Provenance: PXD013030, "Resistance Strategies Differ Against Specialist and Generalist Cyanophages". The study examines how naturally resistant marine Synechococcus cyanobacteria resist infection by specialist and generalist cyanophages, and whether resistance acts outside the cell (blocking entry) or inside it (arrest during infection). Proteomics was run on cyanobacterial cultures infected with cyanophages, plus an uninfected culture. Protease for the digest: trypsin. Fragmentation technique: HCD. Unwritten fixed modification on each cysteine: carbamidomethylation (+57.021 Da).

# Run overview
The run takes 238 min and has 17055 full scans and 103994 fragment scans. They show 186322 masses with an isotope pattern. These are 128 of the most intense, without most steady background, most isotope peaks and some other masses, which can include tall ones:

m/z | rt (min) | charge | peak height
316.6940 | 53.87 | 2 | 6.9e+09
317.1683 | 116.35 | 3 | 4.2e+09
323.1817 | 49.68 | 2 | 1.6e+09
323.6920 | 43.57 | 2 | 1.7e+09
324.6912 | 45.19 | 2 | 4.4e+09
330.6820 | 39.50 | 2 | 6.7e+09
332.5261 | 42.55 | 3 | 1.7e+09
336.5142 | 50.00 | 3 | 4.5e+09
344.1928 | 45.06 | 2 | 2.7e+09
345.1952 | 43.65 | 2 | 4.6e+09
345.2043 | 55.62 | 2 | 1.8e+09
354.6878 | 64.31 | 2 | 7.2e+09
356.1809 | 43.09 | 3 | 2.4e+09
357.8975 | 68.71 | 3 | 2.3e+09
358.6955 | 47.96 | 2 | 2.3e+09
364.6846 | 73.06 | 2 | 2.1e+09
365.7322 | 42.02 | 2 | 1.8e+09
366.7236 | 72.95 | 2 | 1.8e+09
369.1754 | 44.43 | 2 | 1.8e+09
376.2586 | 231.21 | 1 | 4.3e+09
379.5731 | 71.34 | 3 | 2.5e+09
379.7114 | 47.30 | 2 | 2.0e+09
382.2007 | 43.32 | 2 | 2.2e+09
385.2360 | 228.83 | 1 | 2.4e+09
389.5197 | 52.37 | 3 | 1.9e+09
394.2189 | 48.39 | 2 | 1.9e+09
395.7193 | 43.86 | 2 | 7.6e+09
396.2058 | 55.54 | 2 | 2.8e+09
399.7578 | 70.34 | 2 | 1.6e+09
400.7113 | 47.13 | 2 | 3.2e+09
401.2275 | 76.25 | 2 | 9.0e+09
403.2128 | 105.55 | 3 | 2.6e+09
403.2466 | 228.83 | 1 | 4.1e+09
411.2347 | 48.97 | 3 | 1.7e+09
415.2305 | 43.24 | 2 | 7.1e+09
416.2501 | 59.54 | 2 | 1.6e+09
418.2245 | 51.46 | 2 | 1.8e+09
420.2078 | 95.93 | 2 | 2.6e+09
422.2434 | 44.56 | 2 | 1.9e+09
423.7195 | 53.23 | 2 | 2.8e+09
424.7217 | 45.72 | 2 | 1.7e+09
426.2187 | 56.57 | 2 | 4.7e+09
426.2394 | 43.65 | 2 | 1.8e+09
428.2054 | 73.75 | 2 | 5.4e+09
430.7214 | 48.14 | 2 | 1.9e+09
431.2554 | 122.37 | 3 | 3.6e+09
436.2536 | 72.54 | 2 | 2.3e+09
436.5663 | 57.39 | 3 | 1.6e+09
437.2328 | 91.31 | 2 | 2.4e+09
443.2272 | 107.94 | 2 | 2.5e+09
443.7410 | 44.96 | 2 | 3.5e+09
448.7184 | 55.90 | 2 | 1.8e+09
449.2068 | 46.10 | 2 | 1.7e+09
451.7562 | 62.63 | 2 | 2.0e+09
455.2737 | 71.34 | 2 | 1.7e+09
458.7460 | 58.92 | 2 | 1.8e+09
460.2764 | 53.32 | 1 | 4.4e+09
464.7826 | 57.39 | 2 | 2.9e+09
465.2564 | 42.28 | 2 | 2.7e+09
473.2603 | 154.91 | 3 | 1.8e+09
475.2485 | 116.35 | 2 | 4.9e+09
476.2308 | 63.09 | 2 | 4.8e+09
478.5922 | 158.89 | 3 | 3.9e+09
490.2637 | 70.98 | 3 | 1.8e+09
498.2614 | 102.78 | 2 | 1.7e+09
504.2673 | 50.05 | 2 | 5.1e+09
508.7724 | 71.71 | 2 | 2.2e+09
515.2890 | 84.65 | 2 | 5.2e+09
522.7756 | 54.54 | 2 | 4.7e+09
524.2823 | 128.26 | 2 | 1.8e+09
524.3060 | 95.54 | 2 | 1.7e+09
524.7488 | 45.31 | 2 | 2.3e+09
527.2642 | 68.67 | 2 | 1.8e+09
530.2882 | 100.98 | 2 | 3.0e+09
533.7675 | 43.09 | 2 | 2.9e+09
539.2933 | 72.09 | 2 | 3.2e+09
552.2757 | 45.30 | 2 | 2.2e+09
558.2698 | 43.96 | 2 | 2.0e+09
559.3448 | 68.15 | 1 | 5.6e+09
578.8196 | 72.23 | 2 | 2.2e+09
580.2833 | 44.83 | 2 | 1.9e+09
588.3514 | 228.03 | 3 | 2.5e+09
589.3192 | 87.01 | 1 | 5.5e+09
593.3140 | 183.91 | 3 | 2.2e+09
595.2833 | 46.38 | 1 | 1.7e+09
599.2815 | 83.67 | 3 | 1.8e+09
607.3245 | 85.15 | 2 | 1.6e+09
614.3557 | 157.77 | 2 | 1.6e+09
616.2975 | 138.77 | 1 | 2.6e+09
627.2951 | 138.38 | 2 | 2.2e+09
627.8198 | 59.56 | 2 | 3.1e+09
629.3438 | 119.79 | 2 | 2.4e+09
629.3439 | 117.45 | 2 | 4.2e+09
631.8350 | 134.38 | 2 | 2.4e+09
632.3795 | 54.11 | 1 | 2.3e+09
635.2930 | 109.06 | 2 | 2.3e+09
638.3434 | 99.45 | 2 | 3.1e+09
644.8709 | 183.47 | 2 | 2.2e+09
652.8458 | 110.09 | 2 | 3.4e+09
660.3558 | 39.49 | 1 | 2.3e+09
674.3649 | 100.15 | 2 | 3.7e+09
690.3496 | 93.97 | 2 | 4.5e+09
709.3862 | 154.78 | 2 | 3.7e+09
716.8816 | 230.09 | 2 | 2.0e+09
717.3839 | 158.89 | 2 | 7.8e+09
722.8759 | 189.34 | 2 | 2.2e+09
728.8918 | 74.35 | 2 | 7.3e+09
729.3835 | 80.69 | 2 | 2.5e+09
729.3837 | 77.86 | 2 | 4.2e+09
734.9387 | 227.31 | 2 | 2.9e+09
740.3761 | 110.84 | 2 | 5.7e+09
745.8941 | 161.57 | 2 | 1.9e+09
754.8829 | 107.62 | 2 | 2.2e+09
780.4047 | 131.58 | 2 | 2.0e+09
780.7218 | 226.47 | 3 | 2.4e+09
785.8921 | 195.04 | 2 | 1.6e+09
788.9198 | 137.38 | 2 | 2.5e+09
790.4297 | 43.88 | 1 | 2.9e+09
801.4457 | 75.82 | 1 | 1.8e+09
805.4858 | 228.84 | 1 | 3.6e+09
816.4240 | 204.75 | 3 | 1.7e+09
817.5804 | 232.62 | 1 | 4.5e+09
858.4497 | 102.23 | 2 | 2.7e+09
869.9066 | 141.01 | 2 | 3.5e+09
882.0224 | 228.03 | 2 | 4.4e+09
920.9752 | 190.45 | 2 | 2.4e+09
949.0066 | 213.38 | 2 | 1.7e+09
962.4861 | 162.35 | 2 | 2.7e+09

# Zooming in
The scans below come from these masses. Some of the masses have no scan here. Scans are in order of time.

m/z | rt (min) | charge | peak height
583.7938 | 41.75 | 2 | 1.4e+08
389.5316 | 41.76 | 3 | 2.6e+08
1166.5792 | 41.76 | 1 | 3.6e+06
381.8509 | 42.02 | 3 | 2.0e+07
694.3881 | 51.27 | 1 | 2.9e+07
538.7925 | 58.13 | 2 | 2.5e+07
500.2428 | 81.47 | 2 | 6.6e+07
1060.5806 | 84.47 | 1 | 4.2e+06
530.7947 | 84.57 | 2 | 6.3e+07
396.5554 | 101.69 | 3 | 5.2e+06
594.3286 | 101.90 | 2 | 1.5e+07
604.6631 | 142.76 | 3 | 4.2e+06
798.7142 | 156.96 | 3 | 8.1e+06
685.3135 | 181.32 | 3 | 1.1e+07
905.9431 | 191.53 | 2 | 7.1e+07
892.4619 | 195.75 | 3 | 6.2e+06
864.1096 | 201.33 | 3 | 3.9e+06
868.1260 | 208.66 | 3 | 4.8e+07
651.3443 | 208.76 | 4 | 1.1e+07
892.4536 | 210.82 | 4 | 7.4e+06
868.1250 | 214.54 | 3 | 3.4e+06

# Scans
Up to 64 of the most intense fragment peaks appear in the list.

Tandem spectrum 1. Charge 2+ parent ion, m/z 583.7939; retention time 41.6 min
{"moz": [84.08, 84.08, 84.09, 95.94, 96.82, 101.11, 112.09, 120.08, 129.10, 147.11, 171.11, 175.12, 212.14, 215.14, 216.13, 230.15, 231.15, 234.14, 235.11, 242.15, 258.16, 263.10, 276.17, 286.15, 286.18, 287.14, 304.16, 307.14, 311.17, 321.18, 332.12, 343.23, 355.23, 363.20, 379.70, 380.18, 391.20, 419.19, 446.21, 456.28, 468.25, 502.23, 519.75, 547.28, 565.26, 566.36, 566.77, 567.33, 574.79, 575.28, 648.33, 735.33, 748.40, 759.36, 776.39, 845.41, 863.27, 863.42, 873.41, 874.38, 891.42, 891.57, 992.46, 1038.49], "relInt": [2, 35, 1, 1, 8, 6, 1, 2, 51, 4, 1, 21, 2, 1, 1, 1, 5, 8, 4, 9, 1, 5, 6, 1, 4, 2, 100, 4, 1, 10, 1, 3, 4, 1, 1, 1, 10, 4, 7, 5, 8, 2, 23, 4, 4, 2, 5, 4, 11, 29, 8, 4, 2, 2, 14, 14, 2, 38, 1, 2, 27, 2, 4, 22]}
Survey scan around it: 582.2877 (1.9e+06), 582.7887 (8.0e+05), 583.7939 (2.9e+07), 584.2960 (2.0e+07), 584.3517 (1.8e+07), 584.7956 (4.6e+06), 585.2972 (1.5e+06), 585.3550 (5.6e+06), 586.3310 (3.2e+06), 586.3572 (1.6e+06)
Labelled peaks: imm K-NH3 (84.08), a1+ (101.11), imm R-NH3 (112.09), imm F (120.08), y1+ (175.12), internal TK-H2O (212.14), internal TK (230.15), internal FD-CO (235.11), b2-H2O+ (258.16), internal FD (263.10), b2+ (276.17), y2-H2O+ (286.15), y2-NH3+ (287.14), y2+ (304.16), a3+ (363.20), y6-H2O++ (379.70), y6-NH3++ (380.18), b3+ (391.20), y3+ (419.19), y7++ (446.21), b4-NH3+ (502.23), y8++ (519.75), y4+ (547.28), p-H2O++ (574.79), p-NH3++ (575.28), y5+ (648.33), b6+ (748.40), y6-NH3+ (759.36), y6+ (776.39), b7-H2O+ (845.41), b7+ (863.42), y7-H2O+ (873.41), y7-NH3+ (874.38), y7+ (891.42), b8+ (992.46), y8+ (1038.49)
Best candidate: KFDQTKDER
ID confidence: very strong, 99%

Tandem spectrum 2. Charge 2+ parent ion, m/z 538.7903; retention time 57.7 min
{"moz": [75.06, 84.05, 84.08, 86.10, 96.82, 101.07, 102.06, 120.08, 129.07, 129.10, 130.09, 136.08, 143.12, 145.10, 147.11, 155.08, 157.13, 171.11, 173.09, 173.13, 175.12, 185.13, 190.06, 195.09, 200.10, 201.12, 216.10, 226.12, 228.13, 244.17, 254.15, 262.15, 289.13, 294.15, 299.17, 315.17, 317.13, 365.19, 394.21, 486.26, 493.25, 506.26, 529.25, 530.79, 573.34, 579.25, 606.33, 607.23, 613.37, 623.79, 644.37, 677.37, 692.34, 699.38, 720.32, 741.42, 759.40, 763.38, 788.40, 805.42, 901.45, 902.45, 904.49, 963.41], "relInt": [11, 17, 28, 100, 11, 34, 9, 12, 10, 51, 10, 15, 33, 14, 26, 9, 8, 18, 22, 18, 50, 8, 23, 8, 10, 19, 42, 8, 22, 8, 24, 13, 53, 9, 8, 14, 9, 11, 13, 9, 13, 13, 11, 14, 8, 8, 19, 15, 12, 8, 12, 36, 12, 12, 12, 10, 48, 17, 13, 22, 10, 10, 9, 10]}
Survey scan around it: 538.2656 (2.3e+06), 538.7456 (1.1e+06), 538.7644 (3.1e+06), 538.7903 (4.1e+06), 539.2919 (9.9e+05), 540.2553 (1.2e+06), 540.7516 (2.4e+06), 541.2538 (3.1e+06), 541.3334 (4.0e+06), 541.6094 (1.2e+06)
Labelled peaks: imm Q-NH3 (84.05), imm K-NH3 (84.08), imm L/I (86.10), imm Q (101.07), y1-H2O+ (129.10), y1-NH3+ (130.09), a2+ (145.10), y1+ (147.11), b2-H2O+ (155.08), b2+ (173.09), a3+ (244.17), b3-H2O+ (254.15), y2+ (294.15), internal VQA (299.17), y3+ (365.19), y4+ (493.25), y5+ (606.33), y6+ (677.37), y7-CH4SO+ (741.42), y7-NH3+ (788.40), y7+ (805.42), y8+ (904.49)
Best candidate: ATVQAIQAM(ox)K
ID confidence: very strong, 99%

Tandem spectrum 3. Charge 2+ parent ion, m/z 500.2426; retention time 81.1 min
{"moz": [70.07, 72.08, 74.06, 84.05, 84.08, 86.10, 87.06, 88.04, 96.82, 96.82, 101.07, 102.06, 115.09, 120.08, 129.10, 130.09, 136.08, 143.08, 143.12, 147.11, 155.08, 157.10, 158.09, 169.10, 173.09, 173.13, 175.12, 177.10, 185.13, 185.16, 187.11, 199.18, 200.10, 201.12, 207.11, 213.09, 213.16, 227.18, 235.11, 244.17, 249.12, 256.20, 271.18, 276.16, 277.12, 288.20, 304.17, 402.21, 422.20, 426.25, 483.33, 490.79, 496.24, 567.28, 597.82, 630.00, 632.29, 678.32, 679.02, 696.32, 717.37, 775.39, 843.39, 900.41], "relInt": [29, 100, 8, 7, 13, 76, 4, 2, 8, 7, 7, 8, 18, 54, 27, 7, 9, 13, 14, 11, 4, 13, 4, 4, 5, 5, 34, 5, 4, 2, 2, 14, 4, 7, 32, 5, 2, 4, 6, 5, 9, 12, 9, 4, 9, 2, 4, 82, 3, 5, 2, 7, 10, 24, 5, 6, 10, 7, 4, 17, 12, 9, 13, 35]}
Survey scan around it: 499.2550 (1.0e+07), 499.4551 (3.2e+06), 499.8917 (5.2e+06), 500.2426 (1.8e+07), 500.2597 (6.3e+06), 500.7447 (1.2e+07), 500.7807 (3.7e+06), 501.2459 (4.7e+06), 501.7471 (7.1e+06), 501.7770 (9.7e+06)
Labelled peaks: imm V (72.08), imm E-H2O (84.05), imm K-NH3 (84.08), imm E (102.06), imm F (120.08), a2+ (129.10), y1-NH3+ (130.09), imm Y (136.08), y1+ (147.11), b2+ (157.10), y2+ (276.16), b3+ (304.17), y7++ (422.20), y4+ (496.24), y5+ (567.28), y6+ (696.32), y7+ (843.39), y8+ (900.41)
Best candidate: VGFEAGYEK
ID confidence: very strong, 99%

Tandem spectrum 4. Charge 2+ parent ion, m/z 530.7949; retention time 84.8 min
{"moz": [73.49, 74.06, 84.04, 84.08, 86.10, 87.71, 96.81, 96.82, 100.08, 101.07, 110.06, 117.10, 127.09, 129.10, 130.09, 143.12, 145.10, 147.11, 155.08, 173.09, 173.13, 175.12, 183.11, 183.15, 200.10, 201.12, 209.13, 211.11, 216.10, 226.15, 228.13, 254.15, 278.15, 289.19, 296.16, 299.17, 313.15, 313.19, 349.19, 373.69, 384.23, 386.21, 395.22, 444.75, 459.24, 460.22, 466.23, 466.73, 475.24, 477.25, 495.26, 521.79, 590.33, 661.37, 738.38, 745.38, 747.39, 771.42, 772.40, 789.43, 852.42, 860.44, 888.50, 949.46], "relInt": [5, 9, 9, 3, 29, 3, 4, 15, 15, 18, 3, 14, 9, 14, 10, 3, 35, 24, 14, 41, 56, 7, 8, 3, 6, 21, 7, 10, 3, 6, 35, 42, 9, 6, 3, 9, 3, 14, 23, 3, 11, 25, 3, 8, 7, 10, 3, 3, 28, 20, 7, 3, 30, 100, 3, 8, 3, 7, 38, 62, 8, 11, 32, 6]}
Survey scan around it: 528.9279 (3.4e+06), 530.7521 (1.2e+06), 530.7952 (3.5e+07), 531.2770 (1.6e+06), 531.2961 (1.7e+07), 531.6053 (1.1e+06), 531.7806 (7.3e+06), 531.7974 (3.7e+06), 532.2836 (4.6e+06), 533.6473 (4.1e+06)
Compared with scan 2, the neutral mass is about 15.99 Da lighter. Shared peaks include that scan's b2+ and y1+. Shifted by that mass: that scan's y2+ to 278.15, y3+ to 349.19, y4+ to 477.25, y5+ to 590.33, y6+ to 661.37.
Labelled peaks: imm T (74.06), imm Q-NH3 (84.04), imm K-NH3 (84.08), imm L/I (86.10), imm Q (101.07), y1-H2O+ (129.10), y1-NH3+ (130.09), a2+ (145.10), y1+ (147.11), b2-H2O+ (155.08), b2+ (173.09), internal TV-CO (173.13), internal TV-H2O (183.11), internal QA (200.10), internal TV (201.12), internal VQ (228.13), b3-H2O+ (254.15), y2+ (278.15), internal VQA (299.17), internal QAI (313.19), y3+ (349.19), internal AIQA (384.23), y7++ (395.22), y8++ (444.75), y4-H2O+ (459.24), y4-NH3+ (460.22), y4+ (477.25), p-H2O++ (521.79), y5+ (590.33), y6+ (661.37), y7-NH3+ (772.40), y7+ (789.43), y8+ (888.50)
Best candidate: ATVQAIQAMK
ID confidence: very strong, 99%

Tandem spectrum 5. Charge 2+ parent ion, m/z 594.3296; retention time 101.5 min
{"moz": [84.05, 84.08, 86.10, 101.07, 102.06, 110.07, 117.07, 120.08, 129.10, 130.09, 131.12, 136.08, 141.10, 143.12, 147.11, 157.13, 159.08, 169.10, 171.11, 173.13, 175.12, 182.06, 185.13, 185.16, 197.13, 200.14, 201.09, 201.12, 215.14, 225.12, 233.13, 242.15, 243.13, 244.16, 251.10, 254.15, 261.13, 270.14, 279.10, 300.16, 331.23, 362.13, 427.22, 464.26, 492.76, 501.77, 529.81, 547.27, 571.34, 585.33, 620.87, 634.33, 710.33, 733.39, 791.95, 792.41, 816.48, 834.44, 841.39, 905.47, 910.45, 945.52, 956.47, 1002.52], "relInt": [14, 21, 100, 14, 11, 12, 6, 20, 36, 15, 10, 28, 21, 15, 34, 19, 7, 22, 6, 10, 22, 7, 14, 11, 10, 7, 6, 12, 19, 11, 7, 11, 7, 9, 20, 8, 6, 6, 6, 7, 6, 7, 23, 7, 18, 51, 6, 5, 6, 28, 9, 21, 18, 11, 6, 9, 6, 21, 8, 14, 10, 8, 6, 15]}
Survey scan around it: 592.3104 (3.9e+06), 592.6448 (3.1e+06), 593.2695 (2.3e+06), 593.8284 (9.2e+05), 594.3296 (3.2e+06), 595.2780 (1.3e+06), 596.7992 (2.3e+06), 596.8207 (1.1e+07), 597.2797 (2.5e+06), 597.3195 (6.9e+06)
Labelled peaks: imm E-H2O (84.05), imm K-NH3 (84.08), imm L/I (86.10), a1+ (102.06), y1-H2O+ (129.10), y1-NH3+ (130.09), y1+ (147.11), a2+ (215.14), b2-H2O+ (225.12), b2+ (243.13), internal LDA (300.16), y3+ (331.23), y8-H2O++ (464.26), y9++ (529.81), p-H2O++ (585.33), y7+ (816.48), b8-H2O+ (910.45), y8+ (945.52)
Best candidate: ELEEKLDALK
ID confidence: very strong, 99%

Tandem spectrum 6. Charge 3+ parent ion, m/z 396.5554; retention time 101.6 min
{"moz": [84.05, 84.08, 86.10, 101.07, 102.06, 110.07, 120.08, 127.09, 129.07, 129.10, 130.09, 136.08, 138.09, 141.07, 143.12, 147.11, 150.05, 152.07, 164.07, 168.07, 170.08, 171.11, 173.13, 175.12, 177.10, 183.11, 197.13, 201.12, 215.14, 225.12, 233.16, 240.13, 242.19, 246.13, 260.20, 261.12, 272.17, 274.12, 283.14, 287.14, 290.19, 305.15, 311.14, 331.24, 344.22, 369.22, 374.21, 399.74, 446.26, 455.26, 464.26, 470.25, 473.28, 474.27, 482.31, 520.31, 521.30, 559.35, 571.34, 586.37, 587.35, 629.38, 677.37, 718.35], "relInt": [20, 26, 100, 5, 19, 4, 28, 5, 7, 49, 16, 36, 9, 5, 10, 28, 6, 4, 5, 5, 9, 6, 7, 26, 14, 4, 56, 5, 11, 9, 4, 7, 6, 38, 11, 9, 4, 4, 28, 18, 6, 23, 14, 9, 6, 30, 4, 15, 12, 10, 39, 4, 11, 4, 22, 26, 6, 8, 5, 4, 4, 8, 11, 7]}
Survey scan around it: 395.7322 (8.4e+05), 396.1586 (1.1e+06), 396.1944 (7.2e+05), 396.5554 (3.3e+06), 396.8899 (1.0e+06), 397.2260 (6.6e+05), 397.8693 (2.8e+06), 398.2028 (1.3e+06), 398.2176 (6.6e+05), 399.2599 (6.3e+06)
Labelled peaks: imm E-H2O (84.05), imm K-NH3 (84.08), imm L/I (86.10), a1+ (102.06), y1-H2O+ (129.10), y1-NH3+ (130.09), y1+ (147.11), a2+ (215.14), b2-H2O+ (225.12), y2-H2O+ (242.19), y2+ (260.20), y3+ (331.24), y6++ (344.22), y7-H2O++ (399.74), y4+ (446.26), y8-H2O++ (464.26), y9-NH3++ (521.30), y5+ (559.35)
Best candidate: ELEEKLDALK
ID confidence: very strong, 99%

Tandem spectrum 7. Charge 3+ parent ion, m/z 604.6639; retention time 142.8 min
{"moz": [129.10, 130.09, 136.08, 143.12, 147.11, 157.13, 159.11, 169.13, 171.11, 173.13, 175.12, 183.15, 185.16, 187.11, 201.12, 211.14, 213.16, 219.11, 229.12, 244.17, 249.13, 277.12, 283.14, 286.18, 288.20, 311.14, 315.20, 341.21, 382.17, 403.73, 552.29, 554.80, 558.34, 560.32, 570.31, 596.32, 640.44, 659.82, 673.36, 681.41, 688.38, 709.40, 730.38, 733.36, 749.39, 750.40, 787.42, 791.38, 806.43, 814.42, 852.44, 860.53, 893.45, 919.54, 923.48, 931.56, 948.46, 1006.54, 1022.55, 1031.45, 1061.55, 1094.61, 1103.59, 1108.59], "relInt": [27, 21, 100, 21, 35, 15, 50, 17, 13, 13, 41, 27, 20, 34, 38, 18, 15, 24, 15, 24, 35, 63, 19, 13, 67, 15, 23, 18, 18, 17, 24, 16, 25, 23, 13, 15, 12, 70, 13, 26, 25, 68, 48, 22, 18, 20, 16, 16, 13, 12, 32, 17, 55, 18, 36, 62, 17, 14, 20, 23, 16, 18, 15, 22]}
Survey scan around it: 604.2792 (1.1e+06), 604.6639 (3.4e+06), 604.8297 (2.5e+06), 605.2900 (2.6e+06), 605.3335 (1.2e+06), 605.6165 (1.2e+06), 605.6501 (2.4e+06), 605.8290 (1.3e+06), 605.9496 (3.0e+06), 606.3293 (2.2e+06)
Labelled peaks: imm Y (136.08), y1+ (175.12), b8++ (403.73), y10++ (552.29), y5+ (558.34), b11++ (570.31), b6+ (596.32), y6+ (673.36), a7+ (681.41), b7+ (709.40), y7+ (730.38), y8+ (893.45), b9+ (919.54), y9+ (1006.54), y10+ (1103.59)
Best candidate: AAAREPIPLYGDGLNVR
ID confidence: very strong, 99%

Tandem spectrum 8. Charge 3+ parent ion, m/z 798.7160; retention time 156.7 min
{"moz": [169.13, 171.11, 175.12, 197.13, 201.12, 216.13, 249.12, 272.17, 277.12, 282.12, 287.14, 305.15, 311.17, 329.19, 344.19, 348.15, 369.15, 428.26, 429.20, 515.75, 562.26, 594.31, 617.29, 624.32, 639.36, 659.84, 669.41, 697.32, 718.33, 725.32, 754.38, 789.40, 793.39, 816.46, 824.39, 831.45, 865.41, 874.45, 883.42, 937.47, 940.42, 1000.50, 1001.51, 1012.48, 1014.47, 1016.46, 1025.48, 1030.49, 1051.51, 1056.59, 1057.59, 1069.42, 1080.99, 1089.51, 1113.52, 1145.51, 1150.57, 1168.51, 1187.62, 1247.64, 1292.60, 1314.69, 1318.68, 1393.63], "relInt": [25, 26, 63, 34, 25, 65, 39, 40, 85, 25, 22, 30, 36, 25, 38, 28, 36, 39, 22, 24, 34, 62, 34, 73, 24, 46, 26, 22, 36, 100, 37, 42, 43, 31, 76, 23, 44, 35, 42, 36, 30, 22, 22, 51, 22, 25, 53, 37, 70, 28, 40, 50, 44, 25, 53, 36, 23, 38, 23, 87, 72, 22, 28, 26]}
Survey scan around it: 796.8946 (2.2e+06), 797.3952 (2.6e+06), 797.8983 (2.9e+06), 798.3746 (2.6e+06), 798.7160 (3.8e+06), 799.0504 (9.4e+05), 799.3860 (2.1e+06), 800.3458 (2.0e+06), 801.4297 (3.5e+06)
Labelled peaks: b2+ (216.13), b3+ (344.19), internal GLEE (429.20), y8++ (515.75), y5+ (639.36), y11++ (697.32), y6+ (754.38), y7-H2O+ (865.41), y7+ (883.42), y15++ (940.42), b9+ (1000.50), b9+ 13C (1001.51), y8-H2O+ (1012.48), y17-H2O++ (1016.46), y17++ (1025.48), y8+ (1030.49), y18-NH3++ (1080.99), y18++ (1089.51), y9+ (1145.51), y10+ (1292.60), y11+ (1393.63)
Best candidate: SKQGLEELDTFDFEDHVQQK picked at isotope +1
ID confidence: very strong, 99%

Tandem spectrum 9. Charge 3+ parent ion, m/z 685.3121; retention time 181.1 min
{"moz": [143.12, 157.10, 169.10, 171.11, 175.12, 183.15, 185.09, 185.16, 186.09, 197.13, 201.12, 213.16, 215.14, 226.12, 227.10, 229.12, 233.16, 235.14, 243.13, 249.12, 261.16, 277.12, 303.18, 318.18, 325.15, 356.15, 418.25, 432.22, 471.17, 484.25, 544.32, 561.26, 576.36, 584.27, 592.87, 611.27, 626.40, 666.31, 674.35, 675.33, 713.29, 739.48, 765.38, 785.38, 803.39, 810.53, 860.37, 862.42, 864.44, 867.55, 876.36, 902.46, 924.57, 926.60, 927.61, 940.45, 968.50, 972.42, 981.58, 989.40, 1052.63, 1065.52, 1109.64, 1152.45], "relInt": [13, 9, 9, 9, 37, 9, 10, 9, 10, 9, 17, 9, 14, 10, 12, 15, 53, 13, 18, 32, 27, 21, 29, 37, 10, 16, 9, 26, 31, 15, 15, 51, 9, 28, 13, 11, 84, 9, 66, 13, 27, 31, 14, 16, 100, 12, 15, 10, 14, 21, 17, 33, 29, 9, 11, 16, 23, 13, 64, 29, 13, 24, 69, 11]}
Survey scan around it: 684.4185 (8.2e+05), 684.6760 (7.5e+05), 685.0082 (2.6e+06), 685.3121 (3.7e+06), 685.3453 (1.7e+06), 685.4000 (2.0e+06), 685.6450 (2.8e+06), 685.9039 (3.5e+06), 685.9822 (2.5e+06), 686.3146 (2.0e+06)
Labelled peaks: y1+ (175.12), a2+ (249.12), b2+ (277.12), y2+ (303.18), internal EPE (356.15), y3+ (432.22), internal PEED (471.17), y4+ (561.26), y5+ (674.35), internal PEEDLE (713.29), y6-H2O+ (785.38), y6+ (803.39), b7+ (860.37), y7+ (902.46), b8+ (989.40), y8+ (1065.52)
Best candidate: FEPEEDLEYVELEEQR
ID confidence: very strong, 99%

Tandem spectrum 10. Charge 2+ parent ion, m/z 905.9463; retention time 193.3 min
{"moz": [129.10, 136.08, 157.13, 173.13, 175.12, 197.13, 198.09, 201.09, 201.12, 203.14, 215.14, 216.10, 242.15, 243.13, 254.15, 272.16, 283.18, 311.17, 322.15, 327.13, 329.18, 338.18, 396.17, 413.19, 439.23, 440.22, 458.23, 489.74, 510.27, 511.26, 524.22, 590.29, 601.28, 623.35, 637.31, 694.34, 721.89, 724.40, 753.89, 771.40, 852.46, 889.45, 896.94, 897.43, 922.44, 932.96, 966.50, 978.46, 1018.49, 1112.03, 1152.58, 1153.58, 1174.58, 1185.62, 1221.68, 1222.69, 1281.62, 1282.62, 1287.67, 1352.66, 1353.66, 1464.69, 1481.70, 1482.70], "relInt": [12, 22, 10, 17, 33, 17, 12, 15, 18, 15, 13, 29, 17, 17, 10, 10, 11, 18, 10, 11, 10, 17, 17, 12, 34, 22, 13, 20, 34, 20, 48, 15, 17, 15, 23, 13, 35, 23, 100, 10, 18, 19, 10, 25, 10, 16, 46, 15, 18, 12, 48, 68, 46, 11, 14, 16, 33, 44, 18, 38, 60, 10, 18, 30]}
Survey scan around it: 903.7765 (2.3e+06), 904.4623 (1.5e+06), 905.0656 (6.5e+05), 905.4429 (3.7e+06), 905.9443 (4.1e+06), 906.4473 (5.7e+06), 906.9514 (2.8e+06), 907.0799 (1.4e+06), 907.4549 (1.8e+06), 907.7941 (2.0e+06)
Labelled peaks: y1+ (175.12), internal LGA (242.15), b3+ (396.17), internal FHQ (413.19), b4+ (524.22), y6+ (590.29), b5+ (637.31), b6+ (694.34), y8+ (889.45), p-H2O++ (896.94), p-NH3++ (897.43), b8+ (922.44), y9+ (1018.49), y11+ (1174.58), y12+ (1287.67)
Best candidate: (pyro)-QFHQIGVEWLGAESAR
ID confidence: strong, 95%
Probable co-eluting peptide: GASLEAEWNQTLATYR (2+, m/z 905.44): b3+ (216.10), b4+ (329.18), y2+ (338.18), y3+ (439.23), y4+ (510.27), y5+ (623.35), y6+ (724.40), y7+ (852.46), y8+ (966.50), y9+ (1152.58), y10+ (1281.62), y11+ (1352.66), y12+ (1481.70)

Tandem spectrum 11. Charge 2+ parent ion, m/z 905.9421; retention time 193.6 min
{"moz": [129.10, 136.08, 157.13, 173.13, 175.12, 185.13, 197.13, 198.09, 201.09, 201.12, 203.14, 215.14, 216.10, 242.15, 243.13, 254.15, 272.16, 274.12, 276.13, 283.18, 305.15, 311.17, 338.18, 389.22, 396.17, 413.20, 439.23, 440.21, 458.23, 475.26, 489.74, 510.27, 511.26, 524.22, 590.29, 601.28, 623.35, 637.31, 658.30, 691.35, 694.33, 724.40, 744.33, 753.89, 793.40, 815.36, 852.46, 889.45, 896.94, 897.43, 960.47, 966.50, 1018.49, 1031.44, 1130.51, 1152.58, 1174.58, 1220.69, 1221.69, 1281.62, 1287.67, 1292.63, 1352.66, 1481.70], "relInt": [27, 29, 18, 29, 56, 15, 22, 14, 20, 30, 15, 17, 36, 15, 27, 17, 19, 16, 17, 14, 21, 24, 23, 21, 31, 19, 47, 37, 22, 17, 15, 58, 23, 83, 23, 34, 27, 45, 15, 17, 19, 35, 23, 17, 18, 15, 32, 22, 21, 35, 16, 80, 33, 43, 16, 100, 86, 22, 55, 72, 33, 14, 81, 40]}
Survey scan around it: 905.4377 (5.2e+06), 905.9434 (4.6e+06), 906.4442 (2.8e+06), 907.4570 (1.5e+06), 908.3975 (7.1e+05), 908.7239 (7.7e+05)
Labelled peaks: imm Y (136.08), internal LA-CO (157.13), internal SL-CO (173.13), y1+ (175.12), internal LA (185.13), internal TL-H2O (197.13), b3-H2O+ (198.09), internal EA (201.09), internal SL (201.12), internal TL (215.14), b3+ (216.10), internal LE (243.13), internal ASL-H2O (254.15), internal ASL (272.16), b4-H2O+ (311.17), y2+ (338.18), y3+ (439.23), b5-H2O+ (440.21), y4+ (510.27), y5+ (623.35), b7+ (658.30), y6+ (724.40), y7+ (852.46), y8+ (966.50), y9+ (1152.58), y10+ (1281.62), y11+ (1352.66), y12+ (1481.70)
Best candidate: GASLEAEWNQTLATYR picked at isotope +1
ID confidence: strong, 90%
Probable co-eluting peptide: (pyro)-QFHQIGVEWLGAESAR (2+, m/z 905.95): b3+ (396.17), b4+ (524.22), y6+ (590.29), b5+ (637.31), b6+ (694.33), b7+ (793.40), y8+ (889.45), y9+ (1018.49), y11+ (1174.58), y12+ (1287.67)

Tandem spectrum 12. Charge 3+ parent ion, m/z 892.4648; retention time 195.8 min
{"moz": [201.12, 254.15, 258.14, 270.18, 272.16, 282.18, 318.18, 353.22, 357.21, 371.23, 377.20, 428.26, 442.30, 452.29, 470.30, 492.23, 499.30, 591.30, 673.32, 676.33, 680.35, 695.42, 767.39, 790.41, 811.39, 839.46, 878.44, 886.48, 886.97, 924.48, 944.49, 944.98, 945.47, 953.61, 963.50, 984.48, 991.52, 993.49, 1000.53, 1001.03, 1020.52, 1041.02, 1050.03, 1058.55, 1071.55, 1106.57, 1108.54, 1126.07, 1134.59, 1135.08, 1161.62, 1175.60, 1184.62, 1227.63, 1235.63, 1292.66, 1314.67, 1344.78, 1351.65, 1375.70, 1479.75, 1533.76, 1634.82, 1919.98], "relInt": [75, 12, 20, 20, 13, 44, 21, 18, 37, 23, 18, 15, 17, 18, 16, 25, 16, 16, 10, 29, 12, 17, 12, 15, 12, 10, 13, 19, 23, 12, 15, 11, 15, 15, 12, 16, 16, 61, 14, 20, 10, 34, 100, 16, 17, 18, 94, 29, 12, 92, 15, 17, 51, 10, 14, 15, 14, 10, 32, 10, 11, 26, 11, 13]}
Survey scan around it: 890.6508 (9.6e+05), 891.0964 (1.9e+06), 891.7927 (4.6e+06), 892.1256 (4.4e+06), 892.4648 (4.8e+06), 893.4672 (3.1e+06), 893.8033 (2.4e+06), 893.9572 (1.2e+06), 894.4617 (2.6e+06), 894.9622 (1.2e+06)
Labelled peaks: none
Best candidate: unknown

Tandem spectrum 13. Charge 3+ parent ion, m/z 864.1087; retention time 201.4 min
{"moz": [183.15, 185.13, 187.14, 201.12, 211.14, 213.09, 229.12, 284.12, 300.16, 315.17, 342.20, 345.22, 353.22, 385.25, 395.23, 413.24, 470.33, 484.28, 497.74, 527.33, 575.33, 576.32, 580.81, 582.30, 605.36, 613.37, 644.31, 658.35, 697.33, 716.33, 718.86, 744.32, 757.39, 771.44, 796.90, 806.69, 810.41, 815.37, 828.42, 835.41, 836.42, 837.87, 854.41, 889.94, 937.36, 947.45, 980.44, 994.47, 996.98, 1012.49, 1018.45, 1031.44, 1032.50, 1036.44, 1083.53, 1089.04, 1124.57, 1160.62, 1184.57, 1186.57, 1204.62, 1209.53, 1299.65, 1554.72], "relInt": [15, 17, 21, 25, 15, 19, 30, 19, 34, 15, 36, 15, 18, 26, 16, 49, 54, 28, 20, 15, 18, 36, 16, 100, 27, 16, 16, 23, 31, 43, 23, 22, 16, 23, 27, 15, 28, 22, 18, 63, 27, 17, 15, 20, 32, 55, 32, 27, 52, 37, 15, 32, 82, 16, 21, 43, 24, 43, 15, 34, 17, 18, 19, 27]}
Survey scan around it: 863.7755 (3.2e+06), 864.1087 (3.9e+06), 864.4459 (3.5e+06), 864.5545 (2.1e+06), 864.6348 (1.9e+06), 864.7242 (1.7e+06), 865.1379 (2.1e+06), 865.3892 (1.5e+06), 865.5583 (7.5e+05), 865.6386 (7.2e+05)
Labelled peaks: a2+ (201.12), b2+ (229.12), internal DLA (300.16), b3+ (342.20), y3+ (345.22), b4-H2O+ (395.23), b4+ (413.24), y6+ (658.35), y13++ (718.86), y7+ (771.44), y15++ (796.90), y16++ (854.41), y17++ (889.94), y18++ (947.45), y19++ (996.98), y20++ (1032.50), y21++ (1089.04), y22++ (1124.57), y11+ (1186.57), y12+ (1299.65)
Best candidate: IDLALAVDADGVHLGQDDLPTDVAR picked at isotope +1
ID confidence: very strong, 99%

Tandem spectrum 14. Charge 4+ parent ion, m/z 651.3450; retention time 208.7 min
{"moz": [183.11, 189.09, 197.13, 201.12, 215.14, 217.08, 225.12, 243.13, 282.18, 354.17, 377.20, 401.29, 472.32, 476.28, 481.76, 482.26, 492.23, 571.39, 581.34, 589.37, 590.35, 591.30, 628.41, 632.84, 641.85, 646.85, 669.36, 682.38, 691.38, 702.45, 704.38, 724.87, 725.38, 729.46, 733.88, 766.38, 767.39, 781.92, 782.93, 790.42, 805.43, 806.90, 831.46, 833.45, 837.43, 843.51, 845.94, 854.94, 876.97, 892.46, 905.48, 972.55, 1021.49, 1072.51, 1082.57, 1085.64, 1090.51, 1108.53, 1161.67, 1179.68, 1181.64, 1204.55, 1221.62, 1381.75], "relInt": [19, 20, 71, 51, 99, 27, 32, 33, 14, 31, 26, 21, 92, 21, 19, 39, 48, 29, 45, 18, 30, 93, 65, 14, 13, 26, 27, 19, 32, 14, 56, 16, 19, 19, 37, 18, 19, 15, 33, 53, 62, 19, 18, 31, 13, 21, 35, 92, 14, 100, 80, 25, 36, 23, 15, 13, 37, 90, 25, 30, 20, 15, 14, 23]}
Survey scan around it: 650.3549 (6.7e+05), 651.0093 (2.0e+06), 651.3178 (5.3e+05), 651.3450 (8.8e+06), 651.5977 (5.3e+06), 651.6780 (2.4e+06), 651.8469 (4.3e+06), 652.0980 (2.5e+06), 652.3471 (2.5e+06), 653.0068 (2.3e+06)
Labelled peaks: b2-H2O+ (183.11), b2+ (201.12), b3-H2O+ (282.18), y3+ (377.20), y4+ (492.23), b12-H2O++ (581.34), b12++ (590.35), y5+ (591.30), b14-H2O++ (682.38), b14++ (691.38), y6+ (704.38), y7+ (805.43), y8+ (892.46), y10-H2O+ (1090.51), y10+ (1108.53), b12-H2O+ (1161.67), b12+ (1179.68), y11+ (1221.62), b14+ (1381.75)
Best candidate: VTVGILHSLTGTMAISESTLVDTEK
ID confidence: strong, 90%
Probable co-eluting peptide: EIELEDHIENTGVALIR (3+, m/z 651.01): b2+ (243.13), y3+ (401.29), y4+ (472.32), y5+ (571.39), y6+ (628.41), y7+ (729.46), y9+ (972.55), y10+ (1085.64)

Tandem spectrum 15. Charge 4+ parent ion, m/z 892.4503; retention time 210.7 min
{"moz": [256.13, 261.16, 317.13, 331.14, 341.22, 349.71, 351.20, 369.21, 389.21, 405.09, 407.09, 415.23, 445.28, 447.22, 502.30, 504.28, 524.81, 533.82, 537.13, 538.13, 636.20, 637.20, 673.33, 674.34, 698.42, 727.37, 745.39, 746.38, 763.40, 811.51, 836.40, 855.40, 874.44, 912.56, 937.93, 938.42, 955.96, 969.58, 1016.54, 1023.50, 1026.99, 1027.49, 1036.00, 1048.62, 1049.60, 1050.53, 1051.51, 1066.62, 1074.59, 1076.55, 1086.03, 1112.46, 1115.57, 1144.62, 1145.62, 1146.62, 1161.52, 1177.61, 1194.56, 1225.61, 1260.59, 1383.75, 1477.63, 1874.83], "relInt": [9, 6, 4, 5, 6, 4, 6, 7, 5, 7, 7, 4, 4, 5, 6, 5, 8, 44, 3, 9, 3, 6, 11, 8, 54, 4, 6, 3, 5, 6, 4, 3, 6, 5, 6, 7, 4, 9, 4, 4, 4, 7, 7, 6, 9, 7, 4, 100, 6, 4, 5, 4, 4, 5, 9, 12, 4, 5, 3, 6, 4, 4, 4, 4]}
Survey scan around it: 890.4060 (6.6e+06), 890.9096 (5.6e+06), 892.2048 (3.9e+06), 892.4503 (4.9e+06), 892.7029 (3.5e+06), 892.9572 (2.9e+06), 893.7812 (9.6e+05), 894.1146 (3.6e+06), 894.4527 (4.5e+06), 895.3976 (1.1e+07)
Labelled peaks: internal PGT (256.13), b2+ (261.16), internal VCG (317.13), internal CGL (331.14), y6++ (349.71), internal LPGT (369.21), y3+ (389.21), b4-H2O+ (415.23), y4+ (502.30), b5+ (504.28), y10-H2O++ (524.81), y10++ (533.82), y6+ (698.42), b8-H2O+ (745.39), b8+ (763.40), y7+ (811.51), y8+ (912.56), b18++ (938.42), y9+ (969.58), b20-H2O++ (1027.49), y10-H2O+ (1048.62), y10-NH3+ (1049.60), y10+ (1066.62), b21++ (1086.03), b23++ (1194.56)
Best candidate: IFTAASTAFGDDPN(deam)THIDPVVCGLPGTLPVLNQK
ID confidence: weak, 45%
Close rivals: IFTAASTAFGDDPNTHIDPVVCGLPGTLPVLNQK picked at isotope +1, very weak, 10%
Deamidation and a 13C precursor both add about 1 Da.

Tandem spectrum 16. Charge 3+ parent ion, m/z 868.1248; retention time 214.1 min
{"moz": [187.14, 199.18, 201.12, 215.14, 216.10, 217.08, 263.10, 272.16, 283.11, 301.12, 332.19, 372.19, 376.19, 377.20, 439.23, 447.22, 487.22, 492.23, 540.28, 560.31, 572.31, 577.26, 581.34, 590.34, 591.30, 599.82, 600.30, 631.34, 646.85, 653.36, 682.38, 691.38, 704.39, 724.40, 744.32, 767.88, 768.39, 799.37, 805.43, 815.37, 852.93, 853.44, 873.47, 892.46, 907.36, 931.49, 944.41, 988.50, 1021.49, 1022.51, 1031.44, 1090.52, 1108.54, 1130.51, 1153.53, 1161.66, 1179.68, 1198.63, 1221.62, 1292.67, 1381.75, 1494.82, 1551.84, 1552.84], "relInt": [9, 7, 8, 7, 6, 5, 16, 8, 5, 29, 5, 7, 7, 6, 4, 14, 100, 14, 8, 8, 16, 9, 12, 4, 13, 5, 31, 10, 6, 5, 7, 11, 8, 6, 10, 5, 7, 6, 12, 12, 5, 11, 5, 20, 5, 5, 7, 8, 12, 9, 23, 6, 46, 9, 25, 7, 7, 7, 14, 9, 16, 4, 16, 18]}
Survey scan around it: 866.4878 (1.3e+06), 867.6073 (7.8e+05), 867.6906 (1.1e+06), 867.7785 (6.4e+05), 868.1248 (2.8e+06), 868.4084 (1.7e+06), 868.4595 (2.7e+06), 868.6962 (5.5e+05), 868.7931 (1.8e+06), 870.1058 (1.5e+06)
Same neutral mass as scan 14, in a different charge state, but 5 min later. The peaks in common include scan 14's y3+, y4+, y5+, y6+, y7+, y8+, y10+ and y11+.
Labelled peaks: b2+ (201.12), internal LTG (272.16), y3+ (377.20), internal HSLT (439.23), y4+ (492.23), b12-H2O++ (581.34), b12++ (590.34), y5+ (591.30), b13-H2O++ (646.85), b14-H2O++ (682.38), b14++ (691.38), y6+ (704.39), y7+ (805.43), y8+ (892.46), y10-H2O+ (1090.52), y10+ (1108.54), b12-H2O+ (1161.66), b12+ (1179.68), y11+ (1221.62), y12+ (1292.67), b14+ (1381.75), b15+ (1494.82)
Best candidate: VTVGILHSLTGTMAISESTLVDTEK
ID confidence: very strong, 99%

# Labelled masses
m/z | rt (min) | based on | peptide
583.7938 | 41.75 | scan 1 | KFDQTKDER
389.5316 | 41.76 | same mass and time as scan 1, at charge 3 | KFDQTKDER
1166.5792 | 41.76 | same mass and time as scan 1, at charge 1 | KFDQTKDER
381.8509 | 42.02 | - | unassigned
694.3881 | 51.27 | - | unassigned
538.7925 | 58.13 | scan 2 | ATVQAIQAM(ox)K
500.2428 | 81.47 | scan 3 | VGFEAGYEK
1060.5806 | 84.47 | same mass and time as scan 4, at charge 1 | ATVQAIQAMK
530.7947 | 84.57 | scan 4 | ATVQAIQAMK
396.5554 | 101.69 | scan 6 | ELEEKLDALK
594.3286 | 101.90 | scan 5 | ELEEKLDALK
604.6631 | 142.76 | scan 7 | AAAREPIPLYGDGLNVR
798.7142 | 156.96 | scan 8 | SKQGLEELDTFDFEDHVQQK picked at isotope +1
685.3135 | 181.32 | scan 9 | FEPEEDLEYVELEEQR
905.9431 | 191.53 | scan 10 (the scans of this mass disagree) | (pyro)-QFHQIGVEWLGAESAR
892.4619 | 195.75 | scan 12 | unassigned
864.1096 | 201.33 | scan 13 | IDLALAVDADGVHLGQDDLPTDVAR picked at isotope +1
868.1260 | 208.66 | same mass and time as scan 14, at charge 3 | VTVGILHSLTGTMAISESTLVDTEK
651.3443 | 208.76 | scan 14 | VTVGILHSLTGTMAISESTLVDTEK
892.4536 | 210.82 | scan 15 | IFTAASTAFGDDPN(deam)THIDPVVCGLPGTLPVLNQK (only a guess)
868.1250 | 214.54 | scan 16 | VTVGILHSLTGTMAISESTLVDTEK